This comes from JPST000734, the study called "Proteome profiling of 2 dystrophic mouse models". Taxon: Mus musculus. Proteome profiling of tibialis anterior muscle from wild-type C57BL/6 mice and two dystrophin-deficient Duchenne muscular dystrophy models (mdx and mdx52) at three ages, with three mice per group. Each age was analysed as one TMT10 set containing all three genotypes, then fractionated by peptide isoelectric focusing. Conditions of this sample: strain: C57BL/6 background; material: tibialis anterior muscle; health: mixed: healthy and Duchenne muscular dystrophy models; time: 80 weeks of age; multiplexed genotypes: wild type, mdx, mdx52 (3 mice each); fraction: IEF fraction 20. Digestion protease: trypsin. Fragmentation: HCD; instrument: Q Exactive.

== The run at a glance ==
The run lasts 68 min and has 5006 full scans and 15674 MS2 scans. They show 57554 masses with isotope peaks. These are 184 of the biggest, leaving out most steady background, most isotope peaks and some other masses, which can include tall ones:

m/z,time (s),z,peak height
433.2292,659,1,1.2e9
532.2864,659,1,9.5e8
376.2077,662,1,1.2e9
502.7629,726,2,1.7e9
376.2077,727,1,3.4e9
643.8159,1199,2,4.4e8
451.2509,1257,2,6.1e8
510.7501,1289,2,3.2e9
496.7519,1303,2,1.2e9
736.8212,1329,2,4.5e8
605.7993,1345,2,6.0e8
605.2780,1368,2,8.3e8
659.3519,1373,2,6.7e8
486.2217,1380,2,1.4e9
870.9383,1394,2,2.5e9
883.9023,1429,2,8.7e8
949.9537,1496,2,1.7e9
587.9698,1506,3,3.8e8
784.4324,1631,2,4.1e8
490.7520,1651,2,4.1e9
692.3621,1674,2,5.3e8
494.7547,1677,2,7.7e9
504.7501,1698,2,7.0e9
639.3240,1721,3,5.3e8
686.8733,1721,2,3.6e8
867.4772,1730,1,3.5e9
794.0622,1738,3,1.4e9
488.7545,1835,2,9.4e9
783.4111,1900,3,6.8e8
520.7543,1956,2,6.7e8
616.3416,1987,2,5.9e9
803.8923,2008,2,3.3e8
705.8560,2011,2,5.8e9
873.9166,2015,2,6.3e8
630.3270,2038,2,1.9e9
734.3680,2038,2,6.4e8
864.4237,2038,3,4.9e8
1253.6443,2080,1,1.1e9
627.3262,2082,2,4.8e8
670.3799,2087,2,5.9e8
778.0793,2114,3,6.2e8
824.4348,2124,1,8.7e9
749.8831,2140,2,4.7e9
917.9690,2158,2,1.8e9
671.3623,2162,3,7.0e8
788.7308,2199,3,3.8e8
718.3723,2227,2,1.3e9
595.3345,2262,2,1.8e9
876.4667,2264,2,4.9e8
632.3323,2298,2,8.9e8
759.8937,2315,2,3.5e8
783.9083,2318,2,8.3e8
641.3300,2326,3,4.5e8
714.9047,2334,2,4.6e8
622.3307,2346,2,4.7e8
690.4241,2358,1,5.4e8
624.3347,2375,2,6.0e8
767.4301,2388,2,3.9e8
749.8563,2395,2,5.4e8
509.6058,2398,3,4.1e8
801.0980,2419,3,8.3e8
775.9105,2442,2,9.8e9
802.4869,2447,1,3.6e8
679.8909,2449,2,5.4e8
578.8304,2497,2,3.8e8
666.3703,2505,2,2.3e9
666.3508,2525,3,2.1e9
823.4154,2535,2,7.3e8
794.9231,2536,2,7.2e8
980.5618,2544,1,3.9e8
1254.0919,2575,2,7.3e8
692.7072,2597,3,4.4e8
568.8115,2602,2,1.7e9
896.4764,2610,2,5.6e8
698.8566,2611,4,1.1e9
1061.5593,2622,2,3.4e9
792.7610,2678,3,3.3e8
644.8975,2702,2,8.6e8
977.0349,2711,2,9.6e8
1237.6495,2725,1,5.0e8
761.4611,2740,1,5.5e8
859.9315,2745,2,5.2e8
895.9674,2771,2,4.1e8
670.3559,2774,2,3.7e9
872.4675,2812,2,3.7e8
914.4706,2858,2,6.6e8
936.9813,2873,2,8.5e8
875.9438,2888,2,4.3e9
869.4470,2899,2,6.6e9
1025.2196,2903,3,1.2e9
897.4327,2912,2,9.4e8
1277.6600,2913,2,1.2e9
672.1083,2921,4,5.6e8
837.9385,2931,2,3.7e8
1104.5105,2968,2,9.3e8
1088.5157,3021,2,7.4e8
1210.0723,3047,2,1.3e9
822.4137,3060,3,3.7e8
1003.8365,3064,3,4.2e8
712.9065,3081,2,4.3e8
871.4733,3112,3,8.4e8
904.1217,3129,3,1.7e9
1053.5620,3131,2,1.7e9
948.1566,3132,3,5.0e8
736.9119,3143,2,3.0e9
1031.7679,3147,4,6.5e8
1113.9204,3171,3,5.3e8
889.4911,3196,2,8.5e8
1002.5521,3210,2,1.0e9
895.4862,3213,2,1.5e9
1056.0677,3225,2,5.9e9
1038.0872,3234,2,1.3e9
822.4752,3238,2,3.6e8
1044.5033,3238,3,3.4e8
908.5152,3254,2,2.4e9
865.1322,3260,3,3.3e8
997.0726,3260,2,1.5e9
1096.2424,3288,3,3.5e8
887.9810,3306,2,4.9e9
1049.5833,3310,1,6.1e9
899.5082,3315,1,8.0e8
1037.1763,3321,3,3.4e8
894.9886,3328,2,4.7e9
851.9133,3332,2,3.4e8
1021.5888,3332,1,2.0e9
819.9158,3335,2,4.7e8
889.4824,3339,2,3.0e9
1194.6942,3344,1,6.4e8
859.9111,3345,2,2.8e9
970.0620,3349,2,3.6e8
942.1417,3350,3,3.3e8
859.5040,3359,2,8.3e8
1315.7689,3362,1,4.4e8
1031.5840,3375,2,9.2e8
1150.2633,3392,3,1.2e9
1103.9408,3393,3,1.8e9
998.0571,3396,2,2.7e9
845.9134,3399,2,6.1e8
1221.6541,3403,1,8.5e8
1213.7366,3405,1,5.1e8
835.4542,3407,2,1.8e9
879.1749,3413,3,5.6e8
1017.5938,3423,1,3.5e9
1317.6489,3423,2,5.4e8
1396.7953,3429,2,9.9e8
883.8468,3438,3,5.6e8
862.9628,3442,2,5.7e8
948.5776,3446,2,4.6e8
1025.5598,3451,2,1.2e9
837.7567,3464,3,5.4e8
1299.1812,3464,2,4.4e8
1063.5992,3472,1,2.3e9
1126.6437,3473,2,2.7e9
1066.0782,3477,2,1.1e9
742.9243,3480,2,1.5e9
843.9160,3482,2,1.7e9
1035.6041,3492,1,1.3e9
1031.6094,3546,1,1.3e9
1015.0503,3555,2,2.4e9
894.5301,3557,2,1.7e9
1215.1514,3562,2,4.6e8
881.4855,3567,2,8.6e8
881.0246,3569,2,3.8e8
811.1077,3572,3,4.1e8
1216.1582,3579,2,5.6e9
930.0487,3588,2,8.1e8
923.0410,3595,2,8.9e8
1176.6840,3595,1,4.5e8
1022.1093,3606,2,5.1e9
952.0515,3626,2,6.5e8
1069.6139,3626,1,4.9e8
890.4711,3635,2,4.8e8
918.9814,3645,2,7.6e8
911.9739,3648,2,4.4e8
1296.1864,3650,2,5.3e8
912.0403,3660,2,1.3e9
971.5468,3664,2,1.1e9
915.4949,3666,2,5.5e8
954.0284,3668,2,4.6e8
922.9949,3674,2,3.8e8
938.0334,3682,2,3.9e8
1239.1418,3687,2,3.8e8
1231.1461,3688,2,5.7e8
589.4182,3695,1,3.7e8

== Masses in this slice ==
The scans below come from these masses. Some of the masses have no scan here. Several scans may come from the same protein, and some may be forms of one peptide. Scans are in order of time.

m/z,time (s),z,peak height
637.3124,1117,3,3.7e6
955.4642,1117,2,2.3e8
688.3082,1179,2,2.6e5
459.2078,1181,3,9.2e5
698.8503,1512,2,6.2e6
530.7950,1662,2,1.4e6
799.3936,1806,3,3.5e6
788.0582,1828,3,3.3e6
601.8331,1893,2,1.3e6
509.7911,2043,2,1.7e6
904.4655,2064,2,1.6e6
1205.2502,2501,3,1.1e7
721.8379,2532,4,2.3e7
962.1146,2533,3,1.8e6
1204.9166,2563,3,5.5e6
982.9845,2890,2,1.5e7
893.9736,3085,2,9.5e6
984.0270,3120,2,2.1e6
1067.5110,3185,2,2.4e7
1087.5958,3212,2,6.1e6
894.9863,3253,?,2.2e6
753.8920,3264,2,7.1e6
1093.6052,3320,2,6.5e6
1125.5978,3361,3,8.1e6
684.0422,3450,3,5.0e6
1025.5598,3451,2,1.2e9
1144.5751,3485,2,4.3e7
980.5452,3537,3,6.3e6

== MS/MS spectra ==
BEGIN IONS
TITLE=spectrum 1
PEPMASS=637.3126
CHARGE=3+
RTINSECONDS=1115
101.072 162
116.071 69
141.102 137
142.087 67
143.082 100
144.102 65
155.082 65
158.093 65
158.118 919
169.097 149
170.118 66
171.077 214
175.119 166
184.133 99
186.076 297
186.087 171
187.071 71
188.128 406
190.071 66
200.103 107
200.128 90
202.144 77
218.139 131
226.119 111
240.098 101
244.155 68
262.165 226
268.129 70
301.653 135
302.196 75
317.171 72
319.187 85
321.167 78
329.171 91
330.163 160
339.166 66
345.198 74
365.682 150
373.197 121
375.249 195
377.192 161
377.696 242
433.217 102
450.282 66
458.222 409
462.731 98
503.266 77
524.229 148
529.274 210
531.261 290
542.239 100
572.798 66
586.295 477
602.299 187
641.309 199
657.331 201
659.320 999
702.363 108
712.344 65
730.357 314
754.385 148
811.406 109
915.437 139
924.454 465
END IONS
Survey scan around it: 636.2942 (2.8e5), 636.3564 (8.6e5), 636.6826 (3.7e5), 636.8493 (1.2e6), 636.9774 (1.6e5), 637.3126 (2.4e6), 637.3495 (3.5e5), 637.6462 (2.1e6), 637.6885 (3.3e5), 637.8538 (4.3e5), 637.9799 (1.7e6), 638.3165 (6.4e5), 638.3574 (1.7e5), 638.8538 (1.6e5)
Fragment assignments:
y1 +R: 175.119
y5: 529.274
y6 +G: 586.295
y7 +A: 657.331
y7++: 329.171
y8 +P: 754.385
y8++: 377.696
y9 +G: 811.406
y10 +P[Oxidation]: 924.454
y10++: 462.731
b1 +[TMT6plex]-D: 345.198
b3 +GE: 531.261
b4 +A: 602.299
b5 +G: 659.320
b6 +A: 730.357
b8 +QG: 915.437
y1-NH3: 158.093
b5-H2O: 641.309
b6-H2O: 712.344
a3: 503.266
a6: 702.363
internal PA-CO: 141.102
internal P[Oxidation]G-CO: 143.082
internal GP: 155.082
internal PA: 169.097
internal P[Oxidation]G: 171.077
internal QG: 186.087
internal GE: 187.071
internal AQ: 200.103
internal GPA: 226.119
internal P[Oxidation]GP: 268.129
internal AP[Oxidation]GP: 339.166
imm. Q: 101.072
Ranking:
* [TMT6plex]-DGEAGAQGAP[Oxidation]GPAGPAGER	90%
Source protein: Collagen alpha-1(I) chain (Col1a1, P11087)

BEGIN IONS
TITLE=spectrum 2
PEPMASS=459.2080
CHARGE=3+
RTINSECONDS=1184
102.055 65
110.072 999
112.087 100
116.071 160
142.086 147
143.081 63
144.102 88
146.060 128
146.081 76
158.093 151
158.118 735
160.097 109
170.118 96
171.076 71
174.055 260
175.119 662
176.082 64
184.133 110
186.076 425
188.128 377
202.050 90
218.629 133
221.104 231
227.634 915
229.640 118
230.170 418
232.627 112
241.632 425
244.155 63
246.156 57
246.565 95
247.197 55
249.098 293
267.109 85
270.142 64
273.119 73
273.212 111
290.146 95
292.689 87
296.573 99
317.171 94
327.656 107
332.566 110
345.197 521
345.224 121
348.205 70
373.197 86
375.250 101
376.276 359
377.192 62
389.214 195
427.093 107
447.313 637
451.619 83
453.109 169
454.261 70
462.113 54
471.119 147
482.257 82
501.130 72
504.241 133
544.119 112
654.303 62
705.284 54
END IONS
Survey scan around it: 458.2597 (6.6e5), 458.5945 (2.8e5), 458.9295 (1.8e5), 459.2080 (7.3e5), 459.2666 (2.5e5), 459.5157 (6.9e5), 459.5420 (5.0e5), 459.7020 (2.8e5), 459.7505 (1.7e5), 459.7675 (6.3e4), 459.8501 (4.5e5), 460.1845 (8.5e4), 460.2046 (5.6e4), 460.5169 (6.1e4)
Fragment assignments:
y1 +R: 175.119
y2 +D: 290.146
y3 +V: 389.214
y4 +D: 504.241
b1 +[TMT6plex]-D: 345.197
b2 +H: 482.257
b2++: 241.632
b3++ +G: 270.142
b4 +D: 654.303
b4++: 327.656
y1-NH3: 158.093
y2-NH3: 273.119
y5-NH3: 705.284
b2-H2O++: 232.627
a2: 454.261
imm. H: 110.072
imm. R-NH3: 112.087
intact tag: 230.170
Ranking:
* [TMT6plex]-DHGDW[Dioxidation]DVDR	90%
Source protein: Protein CREG1 (Creg1, O88668)

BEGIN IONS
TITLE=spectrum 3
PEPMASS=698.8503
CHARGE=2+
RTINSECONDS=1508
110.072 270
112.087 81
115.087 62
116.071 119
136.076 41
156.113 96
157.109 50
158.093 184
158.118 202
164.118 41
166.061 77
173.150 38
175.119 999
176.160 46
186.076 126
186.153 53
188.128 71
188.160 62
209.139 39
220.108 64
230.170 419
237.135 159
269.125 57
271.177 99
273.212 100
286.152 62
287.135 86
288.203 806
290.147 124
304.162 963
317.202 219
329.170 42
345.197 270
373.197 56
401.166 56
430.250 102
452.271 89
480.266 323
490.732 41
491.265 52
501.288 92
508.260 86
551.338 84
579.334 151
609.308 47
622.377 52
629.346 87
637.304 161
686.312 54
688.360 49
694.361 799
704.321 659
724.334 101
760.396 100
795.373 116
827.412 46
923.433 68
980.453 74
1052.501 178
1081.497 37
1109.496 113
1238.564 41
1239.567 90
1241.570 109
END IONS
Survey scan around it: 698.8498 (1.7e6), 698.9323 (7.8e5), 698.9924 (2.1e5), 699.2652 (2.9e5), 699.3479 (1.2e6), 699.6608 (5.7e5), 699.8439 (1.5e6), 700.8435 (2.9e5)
Fragment assignments:
y1 +R: 175.119
y2 +I: 288.203
y7: 760.396
y9 +YE: 1052.501
b1 +[TMT6plex]-D: 345.197
b2 +Y: 508.260
b3 +E: 637.304
b4 +S: 724.334
b5 +A: 795.373
b6 +Q: 923.433
b7 +G: 980.453
b8 +E: 1109.496
y1-H2O: 157.109
y1-NH3: 158.093
y2-NH3: 271.177
a1: 317.202
a2: 480.266
a3: 609.308
a8: 1081.497
internal SAQ-H2O: 269.125
internal SAQ: 287.135
imm. R-NH3: 112.087
imm. Y: 136.076
intact tag: 230.170
Ranking:
* [TMT6plex]-DYESAQGEIR	99%
Source protein: Uveal autoantigen with coiled-coil domains and ankyrin repeats (Uaca, Q8CGB3)

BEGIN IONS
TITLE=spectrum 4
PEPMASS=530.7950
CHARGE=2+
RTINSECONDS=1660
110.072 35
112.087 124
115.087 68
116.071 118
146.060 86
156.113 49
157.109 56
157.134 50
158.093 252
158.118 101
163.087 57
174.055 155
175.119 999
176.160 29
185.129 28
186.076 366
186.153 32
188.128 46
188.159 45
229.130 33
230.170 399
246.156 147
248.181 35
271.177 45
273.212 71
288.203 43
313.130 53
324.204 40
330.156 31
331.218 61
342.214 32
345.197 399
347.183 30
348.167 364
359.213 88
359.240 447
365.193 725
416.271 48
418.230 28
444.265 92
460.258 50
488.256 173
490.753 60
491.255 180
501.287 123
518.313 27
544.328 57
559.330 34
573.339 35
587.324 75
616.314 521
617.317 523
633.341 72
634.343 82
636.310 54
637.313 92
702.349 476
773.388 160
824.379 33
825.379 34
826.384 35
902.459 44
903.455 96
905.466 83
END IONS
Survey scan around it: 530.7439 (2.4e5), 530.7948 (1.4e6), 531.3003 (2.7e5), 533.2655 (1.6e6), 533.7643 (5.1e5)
Fragment assignments:
y1 +R: 175.119
y2 +L: 288.203
y3 +A: 359.240
y5 +VD: 573.339
b1 +[TMT6plex]-E: 359.213
b2 +E: 488.256
b3 +V: 587.324
b4 +D: 702.349
b5 +A: 773.388
y1-H2O: 157.109
y1-NH3: 158.093
y2-NH3: 271.177
y3-NH3: 342.214
a1: 331.218
a2: 460.258
a3: 559.330
imm. R-NH3: 112.087
intact tag: 230.170
Ranking:
* [TMT6plex]-EEVDALR	90%
Source protein: Mitotic spindle assembly checkpoint protein MAD1 (Mad1l1, Q9WTX8)

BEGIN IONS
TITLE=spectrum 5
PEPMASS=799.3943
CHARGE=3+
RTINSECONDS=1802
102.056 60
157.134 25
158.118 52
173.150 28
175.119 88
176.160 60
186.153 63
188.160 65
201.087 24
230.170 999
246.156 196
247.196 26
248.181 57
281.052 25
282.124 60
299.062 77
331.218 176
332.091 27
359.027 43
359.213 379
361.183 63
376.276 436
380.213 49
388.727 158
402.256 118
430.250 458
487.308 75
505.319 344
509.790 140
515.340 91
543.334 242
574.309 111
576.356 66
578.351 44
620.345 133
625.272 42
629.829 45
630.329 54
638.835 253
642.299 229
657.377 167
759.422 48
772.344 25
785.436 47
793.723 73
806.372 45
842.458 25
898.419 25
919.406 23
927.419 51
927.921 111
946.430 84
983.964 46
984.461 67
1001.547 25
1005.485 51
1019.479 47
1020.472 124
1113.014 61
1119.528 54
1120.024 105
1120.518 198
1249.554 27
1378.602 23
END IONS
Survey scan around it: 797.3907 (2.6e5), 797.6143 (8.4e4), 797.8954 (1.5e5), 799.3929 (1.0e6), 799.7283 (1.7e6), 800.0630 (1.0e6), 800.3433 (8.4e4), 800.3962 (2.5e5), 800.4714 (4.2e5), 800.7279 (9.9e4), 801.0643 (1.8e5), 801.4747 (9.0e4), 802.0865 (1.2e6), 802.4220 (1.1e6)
Fragment assignments:
y1 +K[TMT6plex]: 376.276
y2 +E: 505.319
y3 +D: 620.345
y4++ +R: 388.727
y6++ +LE: 509.790
y7++ +E: 574.309
y8++ +E: 638.835
y11++ +GM[Dioxidation]D: 806.372
y13++ +NQ: 927.419
y14++ +I: 983.964
y15++ +A: 1019.479
b1 +[TMT6plex]-E: 359.213
b2 +A: 430.250
b3 +I: 543.334
b4 +N: 657.377
b5 +Q: 785.436
b6 +G: 842.458
b7 +M[Dioxidation]: 1005.485
b8 +D: 1120.518
b9 +E: 1249.554
b10 +E: 1378.602
b14++: 946.430
y2-H2O: 487.308
y4-NH3: 759.422
y4-NH3++: 380.213
y6-NH3: 1001.547
y8-H2O++: 629.829
a1: 331.218
a2: 402.256
a3: 515.340
p-NH3+++: 793.723
imm. E: 102.056
intact tag: 230.170
y8-H2O++ M+1: 630.329
y13++ M+1: 927.921
y14++ M+1: 984.461
Ranking:
* [TMT6plex]-EAINQGM[Dioxidation]DEELERDEK[TMT6plex]	90%
Source protein: Pyruvate dehydrogenase E1 component subunit beta, mitochondrial (Pdhb, Q9D051)

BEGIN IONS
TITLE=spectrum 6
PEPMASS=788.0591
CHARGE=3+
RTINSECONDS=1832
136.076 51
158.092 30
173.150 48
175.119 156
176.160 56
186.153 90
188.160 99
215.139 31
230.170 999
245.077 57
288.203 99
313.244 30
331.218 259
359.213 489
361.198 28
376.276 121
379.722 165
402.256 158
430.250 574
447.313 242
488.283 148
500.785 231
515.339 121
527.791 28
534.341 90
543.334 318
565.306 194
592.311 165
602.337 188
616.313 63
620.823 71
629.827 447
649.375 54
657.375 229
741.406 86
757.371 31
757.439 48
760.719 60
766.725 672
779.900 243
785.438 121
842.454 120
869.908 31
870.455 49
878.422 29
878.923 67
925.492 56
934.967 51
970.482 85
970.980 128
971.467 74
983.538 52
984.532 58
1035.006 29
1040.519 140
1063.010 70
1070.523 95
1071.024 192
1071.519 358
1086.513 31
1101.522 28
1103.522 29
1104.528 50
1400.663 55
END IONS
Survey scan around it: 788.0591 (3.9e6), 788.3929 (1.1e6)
Relative to scan 5, the neutral mass is about 34.01 Da lighter. Recurring here: scan 5's b1, b2, b3, b4, b5, b6 and y1.
Fragment assignments:
y1 +K[TMT6plex]: 376.276
y3 +D[Dehydrated]E: 602.337
y4++ +R: 379.722
y6++ +LE: 500.785
y7++ +E: 565.306
y8++ +E: 629.827
b1 +[TMT6plex]-E: 359.213
b2 +A: 430.250
b3 +I: 543.334
b4 +N: 657.375
b5 +Q: 785.438
b6 +G: 842.454
b8 +M[Oxidation]D: 1104.528
y4-NH3: 741.406
y5-NH3: 870.455
y6-NH3: 983.538
y8-H2O++: 620.823
b7-CH4SO: 925.492
b8-CH4SO: 1040.519
b8-H2O: 1086.513
a1: 331.218
a2: 402.256
a3: 515.339
a5: 757.439
p-CH4SO+++: 766.725
internal DE: 245.077
intact tag: 230.170
Ranking:
* [TMT6plex]-EAINQGM[Oxidation]DEELERD[Dehydrated]EK[TMT6plex]	75%
* [TMT6plex]-EAINQGM[Oxidation]DEELERDE[Dehydrated]K[TMT6plex]	10%
The fragments leave the site open.
Source protein: Pyruvate dehydrogenase E1 component subunit beta, mitochondrial (Pdhb, Q9D051)

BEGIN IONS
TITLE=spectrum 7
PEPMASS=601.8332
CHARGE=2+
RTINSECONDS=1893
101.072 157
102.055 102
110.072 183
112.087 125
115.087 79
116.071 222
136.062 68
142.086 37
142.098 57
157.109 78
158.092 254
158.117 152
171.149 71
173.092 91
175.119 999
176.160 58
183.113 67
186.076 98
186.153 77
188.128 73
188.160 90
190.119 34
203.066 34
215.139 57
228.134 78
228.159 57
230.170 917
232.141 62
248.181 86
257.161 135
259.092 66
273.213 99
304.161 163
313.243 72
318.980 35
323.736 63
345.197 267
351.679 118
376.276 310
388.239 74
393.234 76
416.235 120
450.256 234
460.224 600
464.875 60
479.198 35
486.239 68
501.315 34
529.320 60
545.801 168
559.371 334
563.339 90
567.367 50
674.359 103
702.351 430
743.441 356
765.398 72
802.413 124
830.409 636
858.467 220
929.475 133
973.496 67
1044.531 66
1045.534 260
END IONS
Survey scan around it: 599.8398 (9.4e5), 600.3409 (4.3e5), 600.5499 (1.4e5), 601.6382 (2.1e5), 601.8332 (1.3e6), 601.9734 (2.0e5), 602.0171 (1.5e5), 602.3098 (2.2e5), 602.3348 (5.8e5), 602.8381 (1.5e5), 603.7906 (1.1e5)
Fragment assignments:
y1 +R: 175.119
y4 +QVV: 501.315
y6 +E[Methyl]V: 743.441
y7 +D: 858.467
b1 +[TMT6plex]-D: 345.197
b2 +D: 460.224
b4 +E[Methyl]V: 702.351
b5 +Q: 830.409
b6 +V: 929.475
y1-H2O: 157.109
y1-NH3: 158.092
y2-NH3: 257.161
a4: 674.359
a5: 802.413
imm. Q: 101.072
imm. R-NH3: 112.087
intact tag: 230.170
Ranking:
* [TMT6plex]-DDE[Methyl]VQVVR	85%
Source protein: Large ribosomal subunit protein uL24 (Rpl26, P61255)

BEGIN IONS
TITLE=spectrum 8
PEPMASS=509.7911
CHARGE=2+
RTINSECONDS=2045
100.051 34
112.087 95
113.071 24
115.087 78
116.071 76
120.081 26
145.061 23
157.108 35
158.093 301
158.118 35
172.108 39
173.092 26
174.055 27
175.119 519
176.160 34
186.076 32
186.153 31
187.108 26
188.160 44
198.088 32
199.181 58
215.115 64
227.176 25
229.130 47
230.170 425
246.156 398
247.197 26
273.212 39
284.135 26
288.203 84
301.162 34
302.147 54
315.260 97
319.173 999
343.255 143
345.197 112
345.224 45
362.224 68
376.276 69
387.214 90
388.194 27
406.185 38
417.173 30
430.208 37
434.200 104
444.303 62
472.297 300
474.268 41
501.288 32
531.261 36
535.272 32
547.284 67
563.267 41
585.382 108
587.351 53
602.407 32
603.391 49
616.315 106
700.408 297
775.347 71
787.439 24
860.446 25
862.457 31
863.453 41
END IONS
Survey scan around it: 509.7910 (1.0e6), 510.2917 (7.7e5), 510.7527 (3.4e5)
Fragment assignments:
y1 +R: 175.119
y3 +SG: 319.173
y4 +N[Deamidated]: 434.200
y5 +L: 547.284
b1 +[TMT6plex]-L: 343.255
b2 +E: 472.297
b3 +L: 585.382
b4 +N[Deamidated]: 700.408
b5 +S: 787.439
y1-H2O: 157.108
y1-NH3: 158.093
y2-NH3: 215.115
y3-H2O: 301.162
y3-NH3: 302.147
y4-NH3: 417.173
a1: 315.260
a2: 444.303
internal SG: 145.061
imm. R-NH3: 112.087
intact tag: 230.170
Ranking:
* [TMT6plex]-LELN[Deamidated]SGR	99%
Source protein: ATP-binding cassette sub-family F member 2 (Abcf2, Q99LE6)

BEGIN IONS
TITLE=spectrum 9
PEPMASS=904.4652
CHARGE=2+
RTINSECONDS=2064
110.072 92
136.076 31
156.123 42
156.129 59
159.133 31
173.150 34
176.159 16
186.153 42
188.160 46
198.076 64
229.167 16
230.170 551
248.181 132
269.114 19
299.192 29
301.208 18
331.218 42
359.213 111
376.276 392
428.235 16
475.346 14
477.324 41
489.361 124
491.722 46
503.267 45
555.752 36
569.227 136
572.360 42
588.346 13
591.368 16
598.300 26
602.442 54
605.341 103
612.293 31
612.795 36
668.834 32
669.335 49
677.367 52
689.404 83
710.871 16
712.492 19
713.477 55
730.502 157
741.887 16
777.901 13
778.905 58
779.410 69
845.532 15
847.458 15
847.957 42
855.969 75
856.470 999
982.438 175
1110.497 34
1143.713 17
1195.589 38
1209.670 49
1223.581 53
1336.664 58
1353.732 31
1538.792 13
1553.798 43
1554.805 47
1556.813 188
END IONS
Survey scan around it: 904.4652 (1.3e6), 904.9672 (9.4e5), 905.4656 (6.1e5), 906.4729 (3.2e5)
Fragment assignments: -
Ranking: no peptide assigned

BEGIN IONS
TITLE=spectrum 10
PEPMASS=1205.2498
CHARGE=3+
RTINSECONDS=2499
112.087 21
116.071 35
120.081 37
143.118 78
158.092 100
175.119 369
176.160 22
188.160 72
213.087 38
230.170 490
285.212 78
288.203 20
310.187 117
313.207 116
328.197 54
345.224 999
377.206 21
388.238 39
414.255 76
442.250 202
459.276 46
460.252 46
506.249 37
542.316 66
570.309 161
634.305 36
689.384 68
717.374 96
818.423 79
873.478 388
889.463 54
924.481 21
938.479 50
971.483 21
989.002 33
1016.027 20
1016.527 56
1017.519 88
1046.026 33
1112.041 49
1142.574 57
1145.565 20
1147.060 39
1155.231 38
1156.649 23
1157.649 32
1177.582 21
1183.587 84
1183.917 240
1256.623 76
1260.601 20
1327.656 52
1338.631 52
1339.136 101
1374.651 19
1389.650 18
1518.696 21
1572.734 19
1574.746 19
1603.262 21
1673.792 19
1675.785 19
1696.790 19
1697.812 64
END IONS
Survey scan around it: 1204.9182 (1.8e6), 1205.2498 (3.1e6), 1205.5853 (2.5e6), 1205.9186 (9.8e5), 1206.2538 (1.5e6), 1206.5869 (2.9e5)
Fragment assignments:
y1 +R: 175.119
y2 +L: 288.203
y3 +G: 345.224
y4 +D: 460.252
y8: 873.478
y11 +GPD: 1142.574
y13 +GG: 1256.623
y14 +A: 1327.656
y17 +GGM: 1572.734
y18 +T: 1673.792
y19++ +K[TMT6plex]: 1016.027
b1 +[TMT6plex]-M[Oxidation]: 377.206
b2 +E: 506.249
b3 +Q: 634.305
y1-NH3: 158.092
y3-NH3: 328.197
y9-NH3: 971.483
b2-CH4SO: 442.250
b3-CH4SO: 570.309
b4-CH4SO: 717.374
b5-CH4SO: 818.423
b6-CH4SO: 889.463
b7-CH4SO: 1017.519
b9-CH4SO: 1260.601
b10-CH4SO: 1389.650
b11-CH4SO: 1518.696
p-CH4SO+++: 1183.587
internal PD: 213.087
imm. R-NH3: 112.087
imm. F: 120.081
intact tag: 230.170
y19++ M+1: 1016.527
p-CH4SO+++ M+1: 1183.917
Ranking:
* [TMT6plex]-M[Oxidation]EQFTAQNEEEK[TMT6plex]TGGMAGGGPDALQTDGLR isolated at M+1	85%
Source protein: Synaptopodin-2 (Synpo2, Q91YE8)

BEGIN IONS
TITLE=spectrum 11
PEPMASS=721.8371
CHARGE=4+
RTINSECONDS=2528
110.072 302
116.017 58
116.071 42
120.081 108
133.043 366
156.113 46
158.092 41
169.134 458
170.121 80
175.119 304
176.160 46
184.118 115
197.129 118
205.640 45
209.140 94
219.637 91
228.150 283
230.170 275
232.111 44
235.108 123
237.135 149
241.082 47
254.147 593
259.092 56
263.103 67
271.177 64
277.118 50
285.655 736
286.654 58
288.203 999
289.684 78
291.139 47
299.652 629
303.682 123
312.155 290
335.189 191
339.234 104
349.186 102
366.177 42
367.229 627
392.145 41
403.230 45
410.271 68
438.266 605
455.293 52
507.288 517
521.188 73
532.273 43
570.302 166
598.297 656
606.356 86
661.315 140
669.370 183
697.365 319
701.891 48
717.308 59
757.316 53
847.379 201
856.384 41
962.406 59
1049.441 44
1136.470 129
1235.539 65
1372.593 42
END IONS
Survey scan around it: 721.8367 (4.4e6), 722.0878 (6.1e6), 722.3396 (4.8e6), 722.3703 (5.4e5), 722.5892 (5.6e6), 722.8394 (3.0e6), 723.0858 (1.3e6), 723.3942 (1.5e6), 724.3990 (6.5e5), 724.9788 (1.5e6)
Fragment assignments:
y1 +R: 175.119
y2 +I: 288.203
y3 +D: 403.230
y4 +E: 532.273
y5 +E: 661.315
y7 +AD: 847.379
y8 +N[Deamidated]: 962.406
y9 +S: 1049.441
y10 +S: 1136.470
y11 +V: 1235.539
y12 +H: 1372.593
b1 +[TMT6plex]-H: 367.229
b1++: 184.118
b2 +A: 438.266
b2++: 219.637
b3 +C[Carbamidomethyl]: 598.297
b3++: 299.652
b4 +V: 697.365
b4++: 349.186
y1-NH3: 158.092
y2-NH3: 271.177
a1: 339.234
a2: 410.271
a3: 570.302
a4: 669.370
internal VP-CO: 169.134
internal VP: 197.129
internal VH-CO: 209.140
internal DF-CO: 235.108
internal VH: 237.135
internal EE-H2O: 241.082
internal EE: 259.092
internal DF: 263.103
internal FE: 277.118
internal PVD: 312.155
internal EVH: 366.177
internal DFE: 392.145
internal DFEE: 521.188
internal PVDFEE: 717.308
imm. H: 110.072
imm. F: 120.081
imm. C(cam): 133.043
intact tag: 230.170
Ranking:
* [TMT6plex]-HAC[Carbamidomethyl]VPVDFEEVHVSSN[Deamidated]ADEEDIR	99%
Source protein: Isocitrate dehydrogenase [NAD] subunit gamma 1, mitochondrial (Idh3g, P70404)

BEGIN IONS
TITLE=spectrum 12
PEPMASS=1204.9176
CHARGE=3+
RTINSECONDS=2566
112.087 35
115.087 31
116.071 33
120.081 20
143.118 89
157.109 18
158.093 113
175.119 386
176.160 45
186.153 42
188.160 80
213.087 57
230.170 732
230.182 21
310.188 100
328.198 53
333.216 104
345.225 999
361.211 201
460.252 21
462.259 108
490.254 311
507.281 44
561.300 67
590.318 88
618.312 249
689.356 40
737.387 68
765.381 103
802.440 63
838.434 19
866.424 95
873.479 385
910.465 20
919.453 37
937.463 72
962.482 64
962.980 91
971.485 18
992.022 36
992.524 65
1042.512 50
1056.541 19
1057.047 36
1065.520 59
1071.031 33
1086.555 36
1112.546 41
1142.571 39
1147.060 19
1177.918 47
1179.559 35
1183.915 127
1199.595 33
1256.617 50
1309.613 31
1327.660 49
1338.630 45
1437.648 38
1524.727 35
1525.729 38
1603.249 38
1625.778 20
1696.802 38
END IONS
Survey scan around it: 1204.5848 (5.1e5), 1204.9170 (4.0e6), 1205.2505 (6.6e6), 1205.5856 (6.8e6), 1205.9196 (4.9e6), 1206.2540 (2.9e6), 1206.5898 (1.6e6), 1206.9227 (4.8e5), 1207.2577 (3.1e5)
Fragment assignments:
y1 +R: 175.119
y3 +GL: 345.225
y4 +D: 460.252
y5 +T: 561.300
y6 +Q: 689.356
y7 +L: 802.440
y8 +A: 873.479
y11 +GPD: 1142.571
y12 +G: 1199.595
y13 +G: 1256.617
y14 +A: 1327.660
y24++: 1338.630
b1 +[TMT6plex]-M: 361.211
b2 +E: 490.254
b3 +Q: 618.312
b4 +F: 765.381
b5 +T: 866.424
b6 +A: 937.463
b7 +Q: 1065.520
b8 +N: 1179.559
b10 +EE: 1437.648
b12++ +EK[TMT6plex]: 962.482
y1-H2O: 157.109
y1-NH3: 158.093
y3-NH3: 328.198
y9-NH3: 971.485
y18-CH4SO: 1625.778
b6-H2O: 919.453
a1: 333.216
a2: 462.259
a3: 590.318
a4: 737.387
a5: 838.434
internal PD: 213.087
imm. R-NH3: 112.087
imm. F: 120.081
intact tag: 230.170
b12++ M+1: 962.980
Ranking:
* [TMT6plex]-MEQFTAQNEEEK[TMT6plex]TGGM[Oxidation]AGGGPDALQTDGLR	99%
Source protein: Synaptopodin-2 (Synpo2, Q91YE8)

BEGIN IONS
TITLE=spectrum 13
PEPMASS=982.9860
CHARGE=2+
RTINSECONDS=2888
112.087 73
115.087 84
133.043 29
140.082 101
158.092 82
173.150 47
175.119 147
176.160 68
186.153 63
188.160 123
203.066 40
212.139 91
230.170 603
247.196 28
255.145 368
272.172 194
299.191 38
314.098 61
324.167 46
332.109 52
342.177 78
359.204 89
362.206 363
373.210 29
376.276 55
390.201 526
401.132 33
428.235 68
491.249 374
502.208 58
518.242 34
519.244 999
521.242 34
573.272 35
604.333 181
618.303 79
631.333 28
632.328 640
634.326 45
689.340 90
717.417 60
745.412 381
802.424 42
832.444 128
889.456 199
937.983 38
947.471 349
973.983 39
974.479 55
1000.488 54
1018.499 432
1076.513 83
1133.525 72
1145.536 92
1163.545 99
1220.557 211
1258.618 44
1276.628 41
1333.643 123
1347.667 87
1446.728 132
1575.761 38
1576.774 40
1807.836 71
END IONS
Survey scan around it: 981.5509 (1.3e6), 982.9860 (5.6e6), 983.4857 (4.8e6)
Fragment assignments:
y1 +R: 175.119
y2 +P: 272.172
y3 +S: 359.204
y5 +VC[Carbamidomethyl]: 618.303
y6 +A: 689.340
y7 +L: 802.424
y8 +S: 889.456
y9 +E: 1018.499
y10 +D: 1133.525
y11 +S: 1220.557
y12 +L: 1333.643
y14 +EL: 1575.761
b1 +[TMT6plex]-C[Carbamidomethyl]: 390.201
b2 +E: 519.244
b3 +L: 632.328
b4 +L: 745.412
b5 +S: 832.444
b6 +D: 947.471
b7 +E: 1076.513
b8 +S: 1163.545
b9 +L: 1276.628
b10 +A: 1347.667
b11 +V: 1446.728
y1-NH3: 158.092
y2-NH3: 255.145
y3-NH3: 342.177
y4-NH3: 502.208
y9-H2O: 1000.488
b8-H2O: 1145.536
b9-H2O: 1258.618
a1: 362.206
a2: 491.249
a3: 604.333
a4: 717.417
p-H2O++: 973.983
p-NH3++: 974.479
internal SD: 203.066
internal SDE-H2O: 314.098
internal SDE: 332.109
imm. R-NH3: 112.087
imm. C(cam): 133.043
intact tag: 230.170
y14 M+1: 1576.774
Ranking:
* [TMT6plex]-C[Carbamidomethyl]ELLSDESLAVC[Carbamidomethyl]SPR	99%
Source protein: Acylamino-acid-releasing enzyme (Apeh, Q8R146)

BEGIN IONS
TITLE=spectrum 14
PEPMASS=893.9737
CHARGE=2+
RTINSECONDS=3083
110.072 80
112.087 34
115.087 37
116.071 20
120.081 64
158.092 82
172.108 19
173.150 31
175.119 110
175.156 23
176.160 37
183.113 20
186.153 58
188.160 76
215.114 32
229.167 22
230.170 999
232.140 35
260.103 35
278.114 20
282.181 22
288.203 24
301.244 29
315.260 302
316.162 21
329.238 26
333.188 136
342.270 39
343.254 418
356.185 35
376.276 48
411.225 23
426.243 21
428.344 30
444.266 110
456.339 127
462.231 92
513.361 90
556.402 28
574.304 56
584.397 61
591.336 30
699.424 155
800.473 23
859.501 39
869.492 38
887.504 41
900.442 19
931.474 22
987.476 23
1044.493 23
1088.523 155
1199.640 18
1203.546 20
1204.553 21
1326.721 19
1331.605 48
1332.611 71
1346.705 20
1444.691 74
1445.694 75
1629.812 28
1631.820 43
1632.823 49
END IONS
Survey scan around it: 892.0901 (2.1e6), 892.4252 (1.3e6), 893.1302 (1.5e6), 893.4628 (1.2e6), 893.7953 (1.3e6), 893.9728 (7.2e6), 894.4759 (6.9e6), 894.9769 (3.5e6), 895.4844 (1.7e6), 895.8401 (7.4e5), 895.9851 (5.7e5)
Fragment assignments:
y1 +R: 175.119
y2 +G: 232.140
y3 +T: 333.188
y4 +E: 462.231
y8: 900.442
y9 +S: 987.476
y10 +T: 1088.523
y11 +D: 1203.546
y13 +GA: 1331.605
y14 +L: 1444.691
b1 +[TMT6plex]-I: 343.254
b2 +L: 456.339
b3 +G: 513.361
b4 +A: 584.397
b5 +D: 699.424
b6 +T: 800.473
b7 +S: 887.504
y1-NH3: 158.092
y2-NH3: 215.114
y3-NH3: 316.162
b7-H2O: 869.492
a1: 315.260
a2: 428.344
a4: 556.402
imm. R-NH3: 112.087
intact tag: 230.170
y11 M+1: 1204.553
y13 M+1: 1332.611
y14 M+1: 1445.694
Ranking:
* [TMT6plex]-ILGADTSVD[Dehydrated]LEETGR	75%
* [TMT6plex]-ILGADTSVDLE[Dehydrated]ETGR	10%
The fragments leave the site open.
Source protein: ATP synthase F(1) complex subunit alpha, mitochondrial (Atp5f1a, Q03265)

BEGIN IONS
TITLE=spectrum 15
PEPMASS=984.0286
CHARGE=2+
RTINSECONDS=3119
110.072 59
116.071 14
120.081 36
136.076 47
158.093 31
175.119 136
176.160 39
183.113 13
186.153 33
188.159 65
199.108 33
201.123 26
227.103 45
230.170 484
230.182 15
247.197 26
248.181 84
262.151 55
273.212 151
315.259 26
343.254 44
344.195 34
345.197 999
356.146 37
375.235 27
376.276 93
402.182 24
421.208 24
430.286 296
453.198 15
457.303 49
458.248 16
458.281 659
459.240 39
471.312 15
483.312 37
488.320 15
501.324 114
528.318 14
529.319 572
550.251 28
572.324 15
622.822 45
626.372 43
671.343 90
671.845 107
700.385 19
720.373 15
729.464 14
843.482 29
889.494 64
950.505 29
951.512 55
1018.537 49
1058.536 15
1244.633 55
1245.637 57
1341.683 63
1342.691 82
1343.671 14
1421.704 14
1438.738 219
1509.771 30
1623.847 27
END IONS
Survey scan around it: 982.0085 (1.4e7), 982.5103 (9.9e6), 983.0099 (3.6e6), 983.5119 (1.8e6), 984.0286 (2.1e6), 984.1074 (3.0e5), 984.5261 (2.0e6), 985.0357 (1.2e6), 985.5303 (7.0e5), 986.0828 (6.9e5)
Fragment assignments:
y1 +R: 175.119
y2 +S: 262.151
y3 +I: 375.235
y4 +L: 488.320
y6 +LQ: 729.464
y7 +C[Carbamidomethyl]: 889.494
y8 +E: 1018.537
y10 +PE: 1244.633
y10++: 622.822
y11 +P: 1341.683
y11++: 671.343
y12 +P: 1438.738
y13 +A: 1509.771
b1 +[TMT6plex]-D: 345.197
b2 +L: 458.281
b3 +A: 529.319
b4 +P: 626.372
y1-NH3: 158.093
y12-NH3: 1421.704
a2: 430.286
a3: 501.324
internal IS-H2O: 183.113
internal PE-CO: 199.108
internal IS: 201.123
internal PE: 227.103
internal PEE: 356.146
internal C[Carbamidomethyl]LQ: 402.182
internal PPPE: 421.208
internal PPEE: 453.198
internal PPPEE: 550.251
intact tag: 230.170
y11++ M+1: 671.845
y10 M+1: 1245.637
y11 M+1: 1342.691
Ranking:
* [TMT6plex]-DLAPPPEEC[Carbamidomethyl]LQLISR	99%
Source protein: Nuclear pore complex protein Nup88 (Nup88, Q8CEC0)

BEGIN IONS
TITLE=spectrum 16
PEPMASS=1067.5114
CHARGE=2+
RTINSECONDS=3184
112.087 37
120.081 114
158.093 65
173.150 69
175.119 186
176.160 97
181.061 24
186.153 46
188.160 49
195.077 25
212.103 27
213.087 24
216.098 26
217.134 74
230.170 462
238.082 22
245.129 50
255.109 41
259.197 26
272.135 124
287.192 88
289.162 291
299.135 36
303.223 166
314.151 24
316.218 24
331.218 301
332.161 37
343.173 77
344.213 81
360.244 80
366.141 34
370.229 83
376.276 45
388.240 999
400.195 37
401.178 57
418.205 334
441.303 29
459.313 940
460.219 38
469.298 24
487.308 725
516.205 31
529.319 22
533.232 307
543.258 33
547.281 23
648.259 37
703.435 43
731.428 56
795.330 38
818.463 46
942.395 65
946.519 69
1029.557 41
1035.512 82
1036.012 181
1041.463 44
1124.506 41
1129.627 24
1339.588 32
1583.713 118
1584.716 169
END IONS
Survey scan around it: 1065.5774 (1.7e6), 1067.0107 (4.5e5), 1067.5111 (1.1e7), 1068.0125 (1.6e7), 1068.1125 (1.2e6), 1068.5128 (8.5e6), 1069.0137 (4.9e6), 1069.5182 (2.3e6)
Fragment assignments:
y1 +R: 175.119
y2 +N: 289.162
y3 +E: 418.205
y4 +D: 533.232
y5 +D: 648.259
y6 +F: 795.330
y7 +F: 942.395
y8 +V: 1041.463
b1 +[TMT6plex]-T: 331.218
b2 +G: 388.240
b3 +V: 487.308
b5 +PF: 731.428
b6 +S: 818.463
b7 +Q: 946.519
y1-NH3: 158.093
y2-NH3: 272.135
y3-H2O: 400.195
y3-NH3: 401.178
y4-NH3: 516.205
y9-CH4SO: 1124.506
y11-CH4SO: 1339.588
y13-CH4SO: 1583.713
b2-H2O: 370.229
b3-H2O: 469.298
b8-CH4SO: 1029.557
a1: 303.223
a2: 360.244
a3: 459.313
a5: 703.435
p-CH4SO++: 1035.512
internal SQ: 216.098
internal PF-CO: 217.134
internal PF: 245.129
internal PFS-H2O: 314.151
internal PFS: 332.161
internal PFSQ: 460.219
imm. R-NH3: 112.087
imm. F: 120.081
intact tag: 230.170
p-CH4SO++ M+1: 1036.012
y13-CH4SO M+1: 1584.716
Ranking:
* [TMT6plex]-TGVPFSQM[Oxidation]VFFDDENR	99%
Source protein: Magnesium-dependent phosphatase 1 (Mdp1, Q9D967)

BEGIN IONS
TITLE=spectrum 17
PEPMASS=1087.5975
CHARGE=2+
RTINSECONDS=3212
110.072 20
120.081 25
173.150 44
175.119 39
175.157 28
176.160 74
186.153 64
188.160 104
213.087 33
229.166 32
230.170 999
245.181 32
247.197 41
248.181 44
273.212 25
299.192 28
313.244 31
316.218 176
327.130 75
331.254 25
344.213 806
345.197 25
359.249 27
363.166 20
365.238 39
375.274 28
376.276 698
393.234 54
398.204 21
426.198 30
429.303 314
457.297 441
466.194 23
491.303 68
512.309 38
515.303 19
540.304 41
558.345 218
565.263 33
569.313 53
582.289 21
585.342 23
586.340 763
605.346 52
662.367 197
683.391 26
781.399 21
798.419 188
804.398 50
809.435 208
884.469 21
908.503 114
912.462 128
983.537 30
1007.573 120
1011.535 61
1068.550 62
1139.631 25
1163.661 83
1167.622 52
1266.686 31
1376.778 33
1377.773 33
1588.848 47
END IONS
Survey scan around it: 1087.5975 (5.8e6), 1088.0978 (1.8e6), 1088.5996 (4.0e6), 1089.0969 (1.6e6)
Fragment assignments:
y1 +K[TMT6plex]: 376.276
y2 +D: 491.303
y3 +N: 605.346
y4 +G: 662.367
y5 +F: 809.435
y6 +V: 908.503
y7 +V: 1007.573
y9 +GV: 1163.661
y11 +NV: 1376.778
y13 +PD: 1588.848
b1 +[TMT6plex]-N: 344.213
b2 +L: 457.297
b3 +E: 586.340
b4 +P: 683.391
b5 +D: 798.419
b6 +N: 912.462
b7 +V: 1011.535
b8 +G: 1068.550
b9 +V: 1167.622
b10 +V: 1266.686
y1-NH3: 359.249
b3-NH3: 569.313
b5-NH3: 781.399
a1: 316.218
a2: 429.303
a3: 558.345
a6: 884.469
a7: 983.537
a9: 1139.631
internal PD: 213.087
internal PDN: 327.130
internal PDNV: 426.198
internal PDNVGV: 582.289
imm. F: 120.081
intact tag: 230.170
y11 M+1: 1377.773
Ranking:
* [TMT6plex]-NLEPDNVGVVVFGNDK[TMT6plex]	99%
Source protein: ATP synthase F(1) complex subunit alpha, mitochondrial (Atp5f1a, Q03265)

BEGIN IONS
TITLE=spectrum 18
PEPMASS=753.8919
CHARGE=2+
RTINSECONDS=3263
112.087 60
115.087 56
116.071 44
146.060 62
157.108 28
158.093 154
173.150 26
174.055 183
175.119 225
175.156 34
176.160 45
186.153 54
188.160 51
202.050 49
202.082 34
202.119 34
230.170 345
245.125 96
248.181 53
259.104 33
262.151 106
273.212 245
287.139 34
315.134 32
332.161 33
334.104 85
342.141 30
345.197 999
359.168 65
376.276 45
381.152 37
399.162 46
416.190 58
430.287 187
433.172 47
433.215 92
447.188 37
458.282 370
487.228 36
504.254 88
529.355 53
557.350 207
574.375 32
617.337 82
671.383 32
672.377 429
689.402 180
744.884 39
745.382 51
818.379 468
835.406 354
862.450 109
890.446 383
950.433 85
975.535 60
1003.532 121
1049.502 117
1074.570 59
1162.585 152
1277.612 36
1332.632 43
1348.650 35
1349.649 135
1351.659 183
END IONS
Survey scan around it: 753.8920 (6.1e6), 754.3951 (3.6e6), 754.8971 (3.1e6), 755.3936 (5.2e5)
Fragment assignments:
y1 +R: 175.119
y2 +S: 262.151
y4 +GN: 433.215
y5 +A: 504.254
y6 +L: 617.337
y7 +W[Dioxidation]: 835.406
y8 +D: 950.433
y9 +V: 1049.502
y10 +I: 1162.585
b1 +[TMT6plex]-D: 345.197
b2 +I: 458.282
b3 +V: 557.350
b4 +D: 672.377
b5 +W[Dioxidation]: 890.446
b6 +L: 1003.532
b7 +A: 1074.570
y1-H2O: 157.108
y1-NH3: 158.093
y2-NH3: 245.125
y3-NH3: 359.168
y4-NH3: 416.190
y5-NH3: 487.228
y7-NH3: 818.379
a2: 430.287
a3: 529.355
a5: 862.450
a6: 975.535
p-H2O++: 744.884
p-NH3++: 745.382
internal NS: 202.082
internal GNS: 259.104
internal W[Dioxidation]L: 332.161
internal DW[Dioxidation]: 334.104
internal VDW[Dioxidation]: 433.172
internal DW[Dioxidation]L: 447.188
imm. R-NH3: 112.087
intact tag: 230.170
Ranking:
* [TMT6plex]-DIVDW[Dioxidation]LAGNSR	90%
Source protein: UDP-GalNAc:beta-1,3-N-acetylgalactosaminyltransferase 2 (B3galnt2, Q8BG28)

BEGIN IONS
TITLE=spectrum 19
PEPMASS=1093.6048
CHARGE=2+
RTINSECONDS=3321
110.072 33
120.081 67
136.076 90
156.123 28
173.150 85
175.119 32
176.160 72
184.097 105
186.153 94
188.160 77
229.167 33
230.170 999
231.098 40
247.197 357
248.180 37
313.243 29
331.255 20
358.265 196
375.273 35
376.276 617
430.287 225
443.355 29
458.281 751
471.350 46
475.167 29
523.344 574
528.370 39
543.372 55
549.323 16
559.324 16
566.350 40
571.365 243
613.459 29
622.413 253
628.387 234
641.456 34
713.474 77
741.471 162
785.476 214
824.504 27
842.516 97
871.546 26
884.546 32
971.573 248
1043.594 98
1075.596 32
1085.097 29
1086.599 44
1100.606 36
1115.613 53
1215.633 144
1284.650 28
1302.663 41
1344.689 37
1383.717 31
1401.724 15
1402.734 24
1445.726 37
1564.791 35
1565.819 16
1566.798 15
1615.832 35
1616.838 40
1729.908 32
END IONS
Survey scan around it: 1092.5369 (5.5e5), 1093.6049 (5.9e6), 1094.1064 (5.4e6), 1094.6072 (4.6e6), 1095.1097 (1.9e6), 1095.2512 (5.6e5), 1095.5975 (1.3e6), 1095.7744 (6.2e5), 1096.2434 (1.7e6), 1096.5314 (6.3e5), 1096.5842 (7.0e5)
Fragment assignments:
y1 +K[TMT6plex]: 376.276
y2 +F: 523.344
y3 +V: 622.413
y4 +Y: 785.476
y5 +V: 884.546
y7 +DS: 1086.599
y9 +EE: 1344.689
y10 +T: 1445.726
y12 +GL: 1615.832
b1 +[TMT6plex]-K[Succinyl]: 458.281
b2 +L: 571.365
b3 +G: 628.387
b4 +L: 741.471
b5 +T: 842.516
b7 +EE: 1100.606
b8 +D: 1215.633
b9 +S: 1302.663
b10 +V: 1401.724
b11 +Y: 1564.791
y1-H2O: 358.265
b5-H2O: 824.504
b9-H2O: 1284.650
b10-H2O: 1383.717
a1: 430.287
a2: 543.372
a4: 713.474
p-NH3++: 1085.097
internal TE: 231.098
internal TEED: 475.167
imm. F: 120.081
imm. Y: 136.076
intact tag: 230.170
b10 M+1: 1402.734
y12 M+1: 1616.838
Ranking:
* [TMT6plex]-K[Succinyl]LGLTEEDSVYVFK[TMT6plex]	90%
Source protein: Calsequestrin-1 (Casq1, O09165)

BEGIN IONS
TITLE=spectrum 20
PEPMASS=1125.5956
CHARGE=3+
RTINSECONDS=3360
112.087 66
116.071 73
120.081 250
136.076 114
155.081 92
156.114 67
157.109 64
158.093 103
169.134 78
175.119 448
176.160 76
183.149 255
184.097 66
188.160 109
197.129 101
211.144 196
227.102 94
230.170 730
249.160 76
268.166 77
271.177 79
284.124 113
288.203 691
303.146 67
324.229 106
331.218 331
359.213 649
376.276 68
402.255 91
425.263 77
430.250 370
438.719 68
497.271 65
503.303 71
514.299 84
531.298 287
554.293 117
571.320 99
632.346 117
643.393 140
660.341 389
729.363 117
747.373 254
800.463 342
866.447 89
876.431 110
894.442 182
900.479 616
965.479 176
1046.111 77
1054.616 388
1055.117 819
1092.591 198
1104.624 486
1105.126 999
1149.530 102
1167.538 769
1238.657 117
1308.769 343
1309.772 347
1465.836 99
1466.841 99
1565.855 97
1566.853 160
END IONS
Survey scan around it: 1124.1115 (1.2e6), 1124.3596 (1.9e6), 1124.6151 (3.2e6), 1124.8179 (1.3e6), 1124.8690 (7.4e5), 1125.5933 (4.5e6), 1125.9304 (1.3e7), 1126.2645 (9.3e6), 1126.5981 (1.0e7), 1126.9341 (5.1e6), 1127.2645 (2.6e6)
Fragment assignments:
y1 +R: 175.119
y2 +I: 288.203
y4 +PE: 514.299
y5 +G: 571.320
y7 +TK[Succinyl]: 900.479
y14: 1565.855
y19++: 1104.624
b1 +[TMT6plex]-E: 359.213
b2 +A: 430.250
b3 +T: 531.298
b4 +E: 660.341
b5 +S: 747.373
b6 +F: 894.442
b7 +A: 965.479
b9 +SD: 1167.538
y1-H2O: 157.109
y1-NH3: 158.093
y2-NH3: 271.177
y4-NH3: 497.271
y5-NH3: 554.293
b5-H2O: 729.363
b6-H2O: 876.431
b9-H2O: 1149.530
a1: 331.218
a2: 402.255
a3: 503.303
a4: 632.346
a6: 866.447
internal GP: 155.081
internal PV-CO: 169.134
internal PI-CO: 183.149
internal PV: 197.129
internal PI: 211.144
internal PE: 227.102
internal PVA: 268.166
internal GPE: 284.124
internal PIL: 324.229
internal PILYR: 643.393
imm. R-NH3: 112.087
imm. F: 120.081
imm. Y: 136.076
intact tag: 230.170
y19++ M+1: 1105.126
y14 M+1: 1566.853
Ranking:
* [TMT6plex]-EATESFASDPILYRPVAVALDTK[Succinyl]GPEIR	65%
Source protein: Pyruvate kinase PKM (Pkm, P52480), if the peptide is right

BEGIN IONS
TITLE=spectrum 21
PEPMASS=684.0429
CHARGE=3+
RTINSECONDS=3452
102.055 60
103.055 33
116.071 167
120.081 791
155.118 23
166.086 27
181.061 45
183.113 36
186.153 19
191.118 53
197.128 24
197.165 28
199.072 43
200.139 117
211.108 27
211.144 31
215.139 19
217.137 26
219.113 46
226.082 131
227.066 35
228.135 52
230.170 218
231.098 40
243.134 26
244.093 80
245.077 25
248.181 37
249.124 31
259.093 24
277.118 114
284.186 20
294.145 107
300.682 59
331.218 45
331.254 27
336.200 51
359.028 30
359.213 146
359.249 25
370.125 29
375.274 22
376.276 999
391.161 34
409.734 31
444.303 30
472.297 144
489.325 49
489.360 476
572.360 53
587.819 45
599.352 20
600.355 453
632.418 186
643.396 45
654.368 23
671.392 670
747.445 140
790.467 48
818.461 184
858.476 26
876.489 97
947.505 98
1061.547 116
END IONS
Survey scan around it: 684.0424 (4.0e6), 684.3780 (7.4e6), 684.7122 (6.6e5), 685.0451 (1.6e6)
Fragment assignments:
y1 +K[TMT6plex]: 376.276
y2 +I: 489.360
y3 +E[Methyl]: 632.418
y4 +D: 747.445
y5 +E: 876.489
b1 +[TMT6plex]-E: 359.213
b2 +L: 472.297
b3 +Q: 600.355
b4 +A: 671.392
b5 +F: 818.461
b6 +E: 947.505
b7 +N: 1061.547
y1-NH3: 359.249
y5-H2O: 858.476
b4-NH3: 654.368
a1: 331.218
a2: 444.303
a3: 572.360
a4: 643.396
a5: 790.467
internal AF-CO: 191.118
internal NI-CO: 200.139
internal IE-CO: 215.139
internal AF: 219.113
internal EN-H2O: 226.082
internal ED-H2O: 227.066
internal NI: 228.135
internal DE[Methyl]-CO: 231.098
internal IE: 243.134
internal EN: 244.093
internal ED: 245.077
internal FE-CO: 249.124
internal DE[Methyl]: 259.093
internal FE: 277.118
internal FEN: 391.161
imm. E: 102.055
imm. F: 120.081
intact tag: 230.170
Ranking:
* [TMT6plex]-ELQAFENIEDE[Methyl]IK[TMT6plex]	90%
Source protein: Calsequestrin-1 (Casq1, O09165)

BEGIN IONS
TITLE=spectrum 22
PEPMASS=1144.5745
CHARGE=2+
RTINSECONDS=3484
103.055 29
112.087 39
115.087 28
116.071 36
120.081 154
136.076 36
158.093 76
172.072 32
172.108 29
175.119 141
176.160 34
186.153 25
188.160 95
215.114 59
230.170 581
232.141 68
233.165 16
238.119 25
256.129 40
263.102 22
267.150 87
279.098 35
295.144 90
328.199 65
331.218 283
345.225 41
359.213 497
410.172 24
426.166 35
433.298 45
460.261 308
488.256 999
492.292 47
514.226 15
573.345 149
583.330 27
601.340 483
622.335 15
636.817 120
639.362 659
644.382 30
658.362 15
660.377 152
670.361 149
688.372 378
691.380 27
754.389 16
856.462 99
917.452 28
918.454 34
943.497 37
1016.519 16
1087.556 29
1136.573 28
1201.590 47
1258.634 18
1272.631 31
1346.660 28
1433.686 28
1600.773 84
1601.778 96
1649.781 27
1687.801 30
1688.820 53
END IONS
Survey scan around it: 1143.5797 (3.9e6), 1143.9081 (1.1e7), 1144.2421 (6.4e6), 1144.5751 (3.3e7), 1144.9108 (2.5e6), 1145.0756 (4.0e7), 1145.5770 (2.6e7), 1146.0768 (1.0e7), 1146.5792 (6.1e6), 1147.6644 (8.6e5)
Fragment assignments:
y1 +R: 175.119
y2 +G: 232.141
y3 +I: 345.225
y4 +F: 492.292
y5 +F: 639.362
y6 +D: 754.389
y7 +Y: 917.452
y8 +V: 1016.519
y15: 1600.773
y16 +S: 1687.801
b1 +[TMT6plex]-E: 359.213
b2 +E: 488.256
b3 +L: 601.340
b4 +S: 688.372
b6 +PA: 856.462
b7 +S: 943.497
b9 +SG: 1087.556
b10 +N: 1201.590
b11 +A: 1272.631
b14 +VYD: 1649.781
y1-NH3: 158.093
y2-NH3: 215.114
y3-NH3: 328.199
y5-NH3: 622.335
b3-H2O: 583.330
b4-H2O: 670.361
a1: 331.218
a2: 460.261
a3: 573.345
a4: 660.377
internal GN: 172.072
internal SPA-H2O: 238.119
internal SPA: 256.129
internal DF: 263.102
internal FF-CO: 267.150
internal YD: 279.098
internal FF: 295.144
internal DFF: 410.172
internal YDF: 426.166
internal PASSGN: 514.226
imm. R-NH3: 112.087
imm. F: 120.081
imm. Y: 136.076
intact tag: 230.170
y15 M+1: 1601.778
Ranking:
* [TMT6plex]-EELSPASSGNAVYDFFIGR	99%
Source protein: Delta(14)-sterol reductase LBR (Lbr, Q3U9G9)

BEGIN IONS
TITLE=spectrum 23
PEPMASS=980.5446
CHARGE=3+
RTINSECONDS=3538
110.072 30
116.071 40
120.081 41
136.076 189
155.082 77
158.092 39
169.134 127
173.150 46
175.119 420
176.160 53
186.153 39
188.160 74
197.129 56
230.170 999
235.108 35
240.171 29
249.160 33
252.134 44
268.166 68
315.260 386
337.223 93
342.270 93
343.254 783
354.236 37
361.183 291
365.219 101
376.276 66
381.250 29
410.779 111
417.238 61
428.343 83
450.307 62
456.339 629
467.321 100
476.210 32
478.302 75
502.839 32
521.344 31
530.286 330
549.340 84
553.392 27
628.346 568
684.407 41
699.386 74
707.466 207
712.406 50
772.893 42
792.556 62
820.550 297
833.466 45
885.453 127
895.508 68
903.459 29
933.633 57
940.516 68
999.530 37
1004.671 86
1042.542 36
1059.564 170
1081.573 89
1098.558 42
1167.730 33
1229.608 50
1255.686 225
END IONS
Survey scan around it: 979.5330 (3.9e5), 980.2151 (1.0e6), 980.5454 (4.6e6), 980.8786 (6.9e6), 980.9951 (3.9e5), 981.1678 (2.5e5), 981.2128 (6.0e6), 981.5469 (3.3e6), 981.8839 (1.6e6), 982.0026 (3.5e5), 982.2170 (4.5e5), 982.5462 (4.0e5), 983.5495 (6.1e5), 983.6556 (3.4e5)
Fragment assignments:
y1 +R: 175.119
y3 +AD: 361.183
y4 +D: 476.210
y5 +K[TMT6plex]: 833.466
y5++: 417.238
y7 +PE: 1059.564
y7++: 530.286
y9 +PV: 1255.686
y9++: 628.346
y12++ +SSD: 772.893
b1 +[TMT6plex]-I: 343.254
b2 +L: 456.339
b3 +P: 553.392
b5 +PG: 707.466
b6 +L: 820.550
b7 +L: 933.633
b8 +A: 1004.671
b9 +Y: 1167.730
y1-NH3: 158.092
y7-NH3: 1042.542
a1: 315.260
a2: 428.343
a6: 792.556
internal PG: 155.082
internal PV-CO: 169.134
internal PV: 197.129
internal AY: 235.108
internal PPG: 252.134
internal PGL: 268.166
internal LPPG: 365.219
internal PGLL: 381.250
internal PPGLL: 478.302
internal PPGLLA: 549.340
internal PEK[TMT6plex]D: 699.386
internal PEK[TMT6plex]DAD: 885.453
internal PVPEK[TMT6plex]D: 895.508
imm. Y: 136.076
intact tag: 230.170
Ranking:
* [TMT6plex]-ILPPGLLAYLDSSDPVPEK[TMT6plex]DADR	99%
Source protein: DnaJ heat shock protein family (Hsp40) member C13 (Dnajc13, D4AFX7)

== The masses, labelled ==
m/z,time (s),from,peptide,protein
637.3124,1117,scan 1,[TMT6plex]-DGEAGAQGAP[Oxidation]GPAGPAGER,Col1a1
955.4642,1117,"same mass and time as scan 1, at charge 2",[TMT6plex]-DGEAGAQGAP[Oxidation]GPAGPAGER,Col1a1
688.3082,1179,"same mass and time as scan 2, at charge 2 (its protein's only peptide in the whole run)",[TMT6plex]-DHGDW[Dioxidation]DVDR,Creg1 (rests on one peptide)
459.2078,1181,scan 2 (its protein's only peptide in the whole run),[TMT6plex]-DHGDW[Dioxidation]DVDR,Creg1 (rests on one peptide)
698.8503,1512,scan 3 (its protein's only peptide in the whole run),[TMT6plex]-DYESAQGEIR,Uaca (rests on one peptide)
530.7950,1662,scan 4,[TMT6plex]-EEVDALR,Mad1l1
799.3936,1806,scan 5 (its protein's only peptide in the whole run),[TMT6plex]-EAINQGM[Dioxidation]DEELERDEK[TMT6plex],Pdhb (rests on one peptide)
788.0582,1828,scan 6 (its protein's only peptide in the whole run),[TMT6plex]-EAINQGM[Oxidation]DEELERD[Dehydrated]EK[TMT6plex] (site uncertain),Pdhb (rests on one peptide)
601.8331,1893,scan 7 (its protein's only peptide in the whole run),[TMT6plex]-DDE[Methyl]VQVVR,Rpl26 (rests on one peptide)
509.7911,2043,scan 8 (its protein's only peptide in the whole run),[TMT6plex]-LELN[Deamidated]SGR,Abcf2 (rests on one peptide)
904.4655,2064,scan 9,unknown,-
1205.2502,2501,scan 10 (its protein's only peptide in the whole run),[TMT6plex]-M[Oxidation]EQFTAQNEEEK[TMT6plex]TGGMAGGGPDALQTDGLR isolated at M+1,Synpo2 (rests on one peptide)
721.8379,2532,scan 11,[TMT6plex]-HAC[Carbamidomethyl]VPVDFEEVHVSSN[Deamidated]ADEEDIR,Idh3g
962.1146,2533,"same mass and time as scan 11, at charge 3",[TMT6plex]-HAC[Carbamidomethyl]VPVDFEEVHVSSN[Deamidated]ADEEDIR,Idh3g
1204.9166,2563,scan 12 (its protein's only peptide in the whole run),[TMT6plex]-MEQFTAQNEEEK[TMT6plex]TGGM[Oxidation]AGGGPDALQTDGLR,Synpo2 (rests on one peptide)
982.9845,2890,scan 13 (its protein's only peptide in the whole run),[TMT6plex]-C[Carbamidomethyl]ELLSDESLAVC[Carbamidomethyl]SPR,Apeh (rests on one peptide)
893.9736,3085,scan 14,[TMT6plex]-ILGADTSVD[Dehydrated]LEETGR (site uncertain),Atp5f1a
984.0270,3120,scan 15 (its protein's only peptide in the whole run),[TMT6plex]-DLAPPPEEC[Carbamidomethyl]LQLISR,Nup88 (rests on one peptide)
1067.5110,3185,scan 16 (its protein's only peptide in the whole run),[TMT6plex]-TGVPFSQM[Oxidation]VFFDDENR,Mdp1 (rests on one peptide)
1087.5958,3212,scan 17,[TMT6plex]-NLEPDNVGVVVFGNDK[TMT6plex],Atp5f1a
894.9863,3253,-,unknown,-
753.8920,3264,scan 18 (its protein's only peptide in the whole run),[TMT6plex]-DIVDW[Dioxidation]LAGNSR,B3galnt2 (rests on one peptide)
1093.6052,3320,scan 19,[TMT6plex]-K[Succinyl]LGLTEEDSVYVFK[TMT6plex],Casq1
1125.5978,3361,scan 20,[TMT6plex]-EATESFASDPILYRPVAVALDTK[Succinyl]GPEIR (uncertain),"Pkm, if the peptide is right"
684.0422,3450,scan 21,[TMT6plex]-ELQAFENIEDE[Methyl]IK[TMT6plex],Casq1
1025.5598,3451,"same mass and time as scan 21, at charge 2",[TMT6plex]-ELQAFENIEDE[Methyl]IK[TMT6plex],Casq1
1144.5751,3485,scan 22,[TMT6plex]-EELSPASSGNAVYDFFIGR,Lbr
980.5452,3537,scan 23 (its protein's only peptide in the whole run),[TMT6plex]-ILPPGLLAYLDSSDPVPEK[TMT6plex]DADR,Dnajc13 (rests on one peptide)

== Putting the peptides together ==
- Scans 14 and 17: 2 peptides of ATP synthase F(1) complex subunit alpha, mitochondrial (Atp5f1a, Q03265). These scans cover residues 59-73 and 108-123 of its 553 residues.
- Scans 19 and 21: 2 peptides of Calsequestrin-1 (Casq1, O09165). These scans cover residues 120-133 and 169-181 of its 405 residues.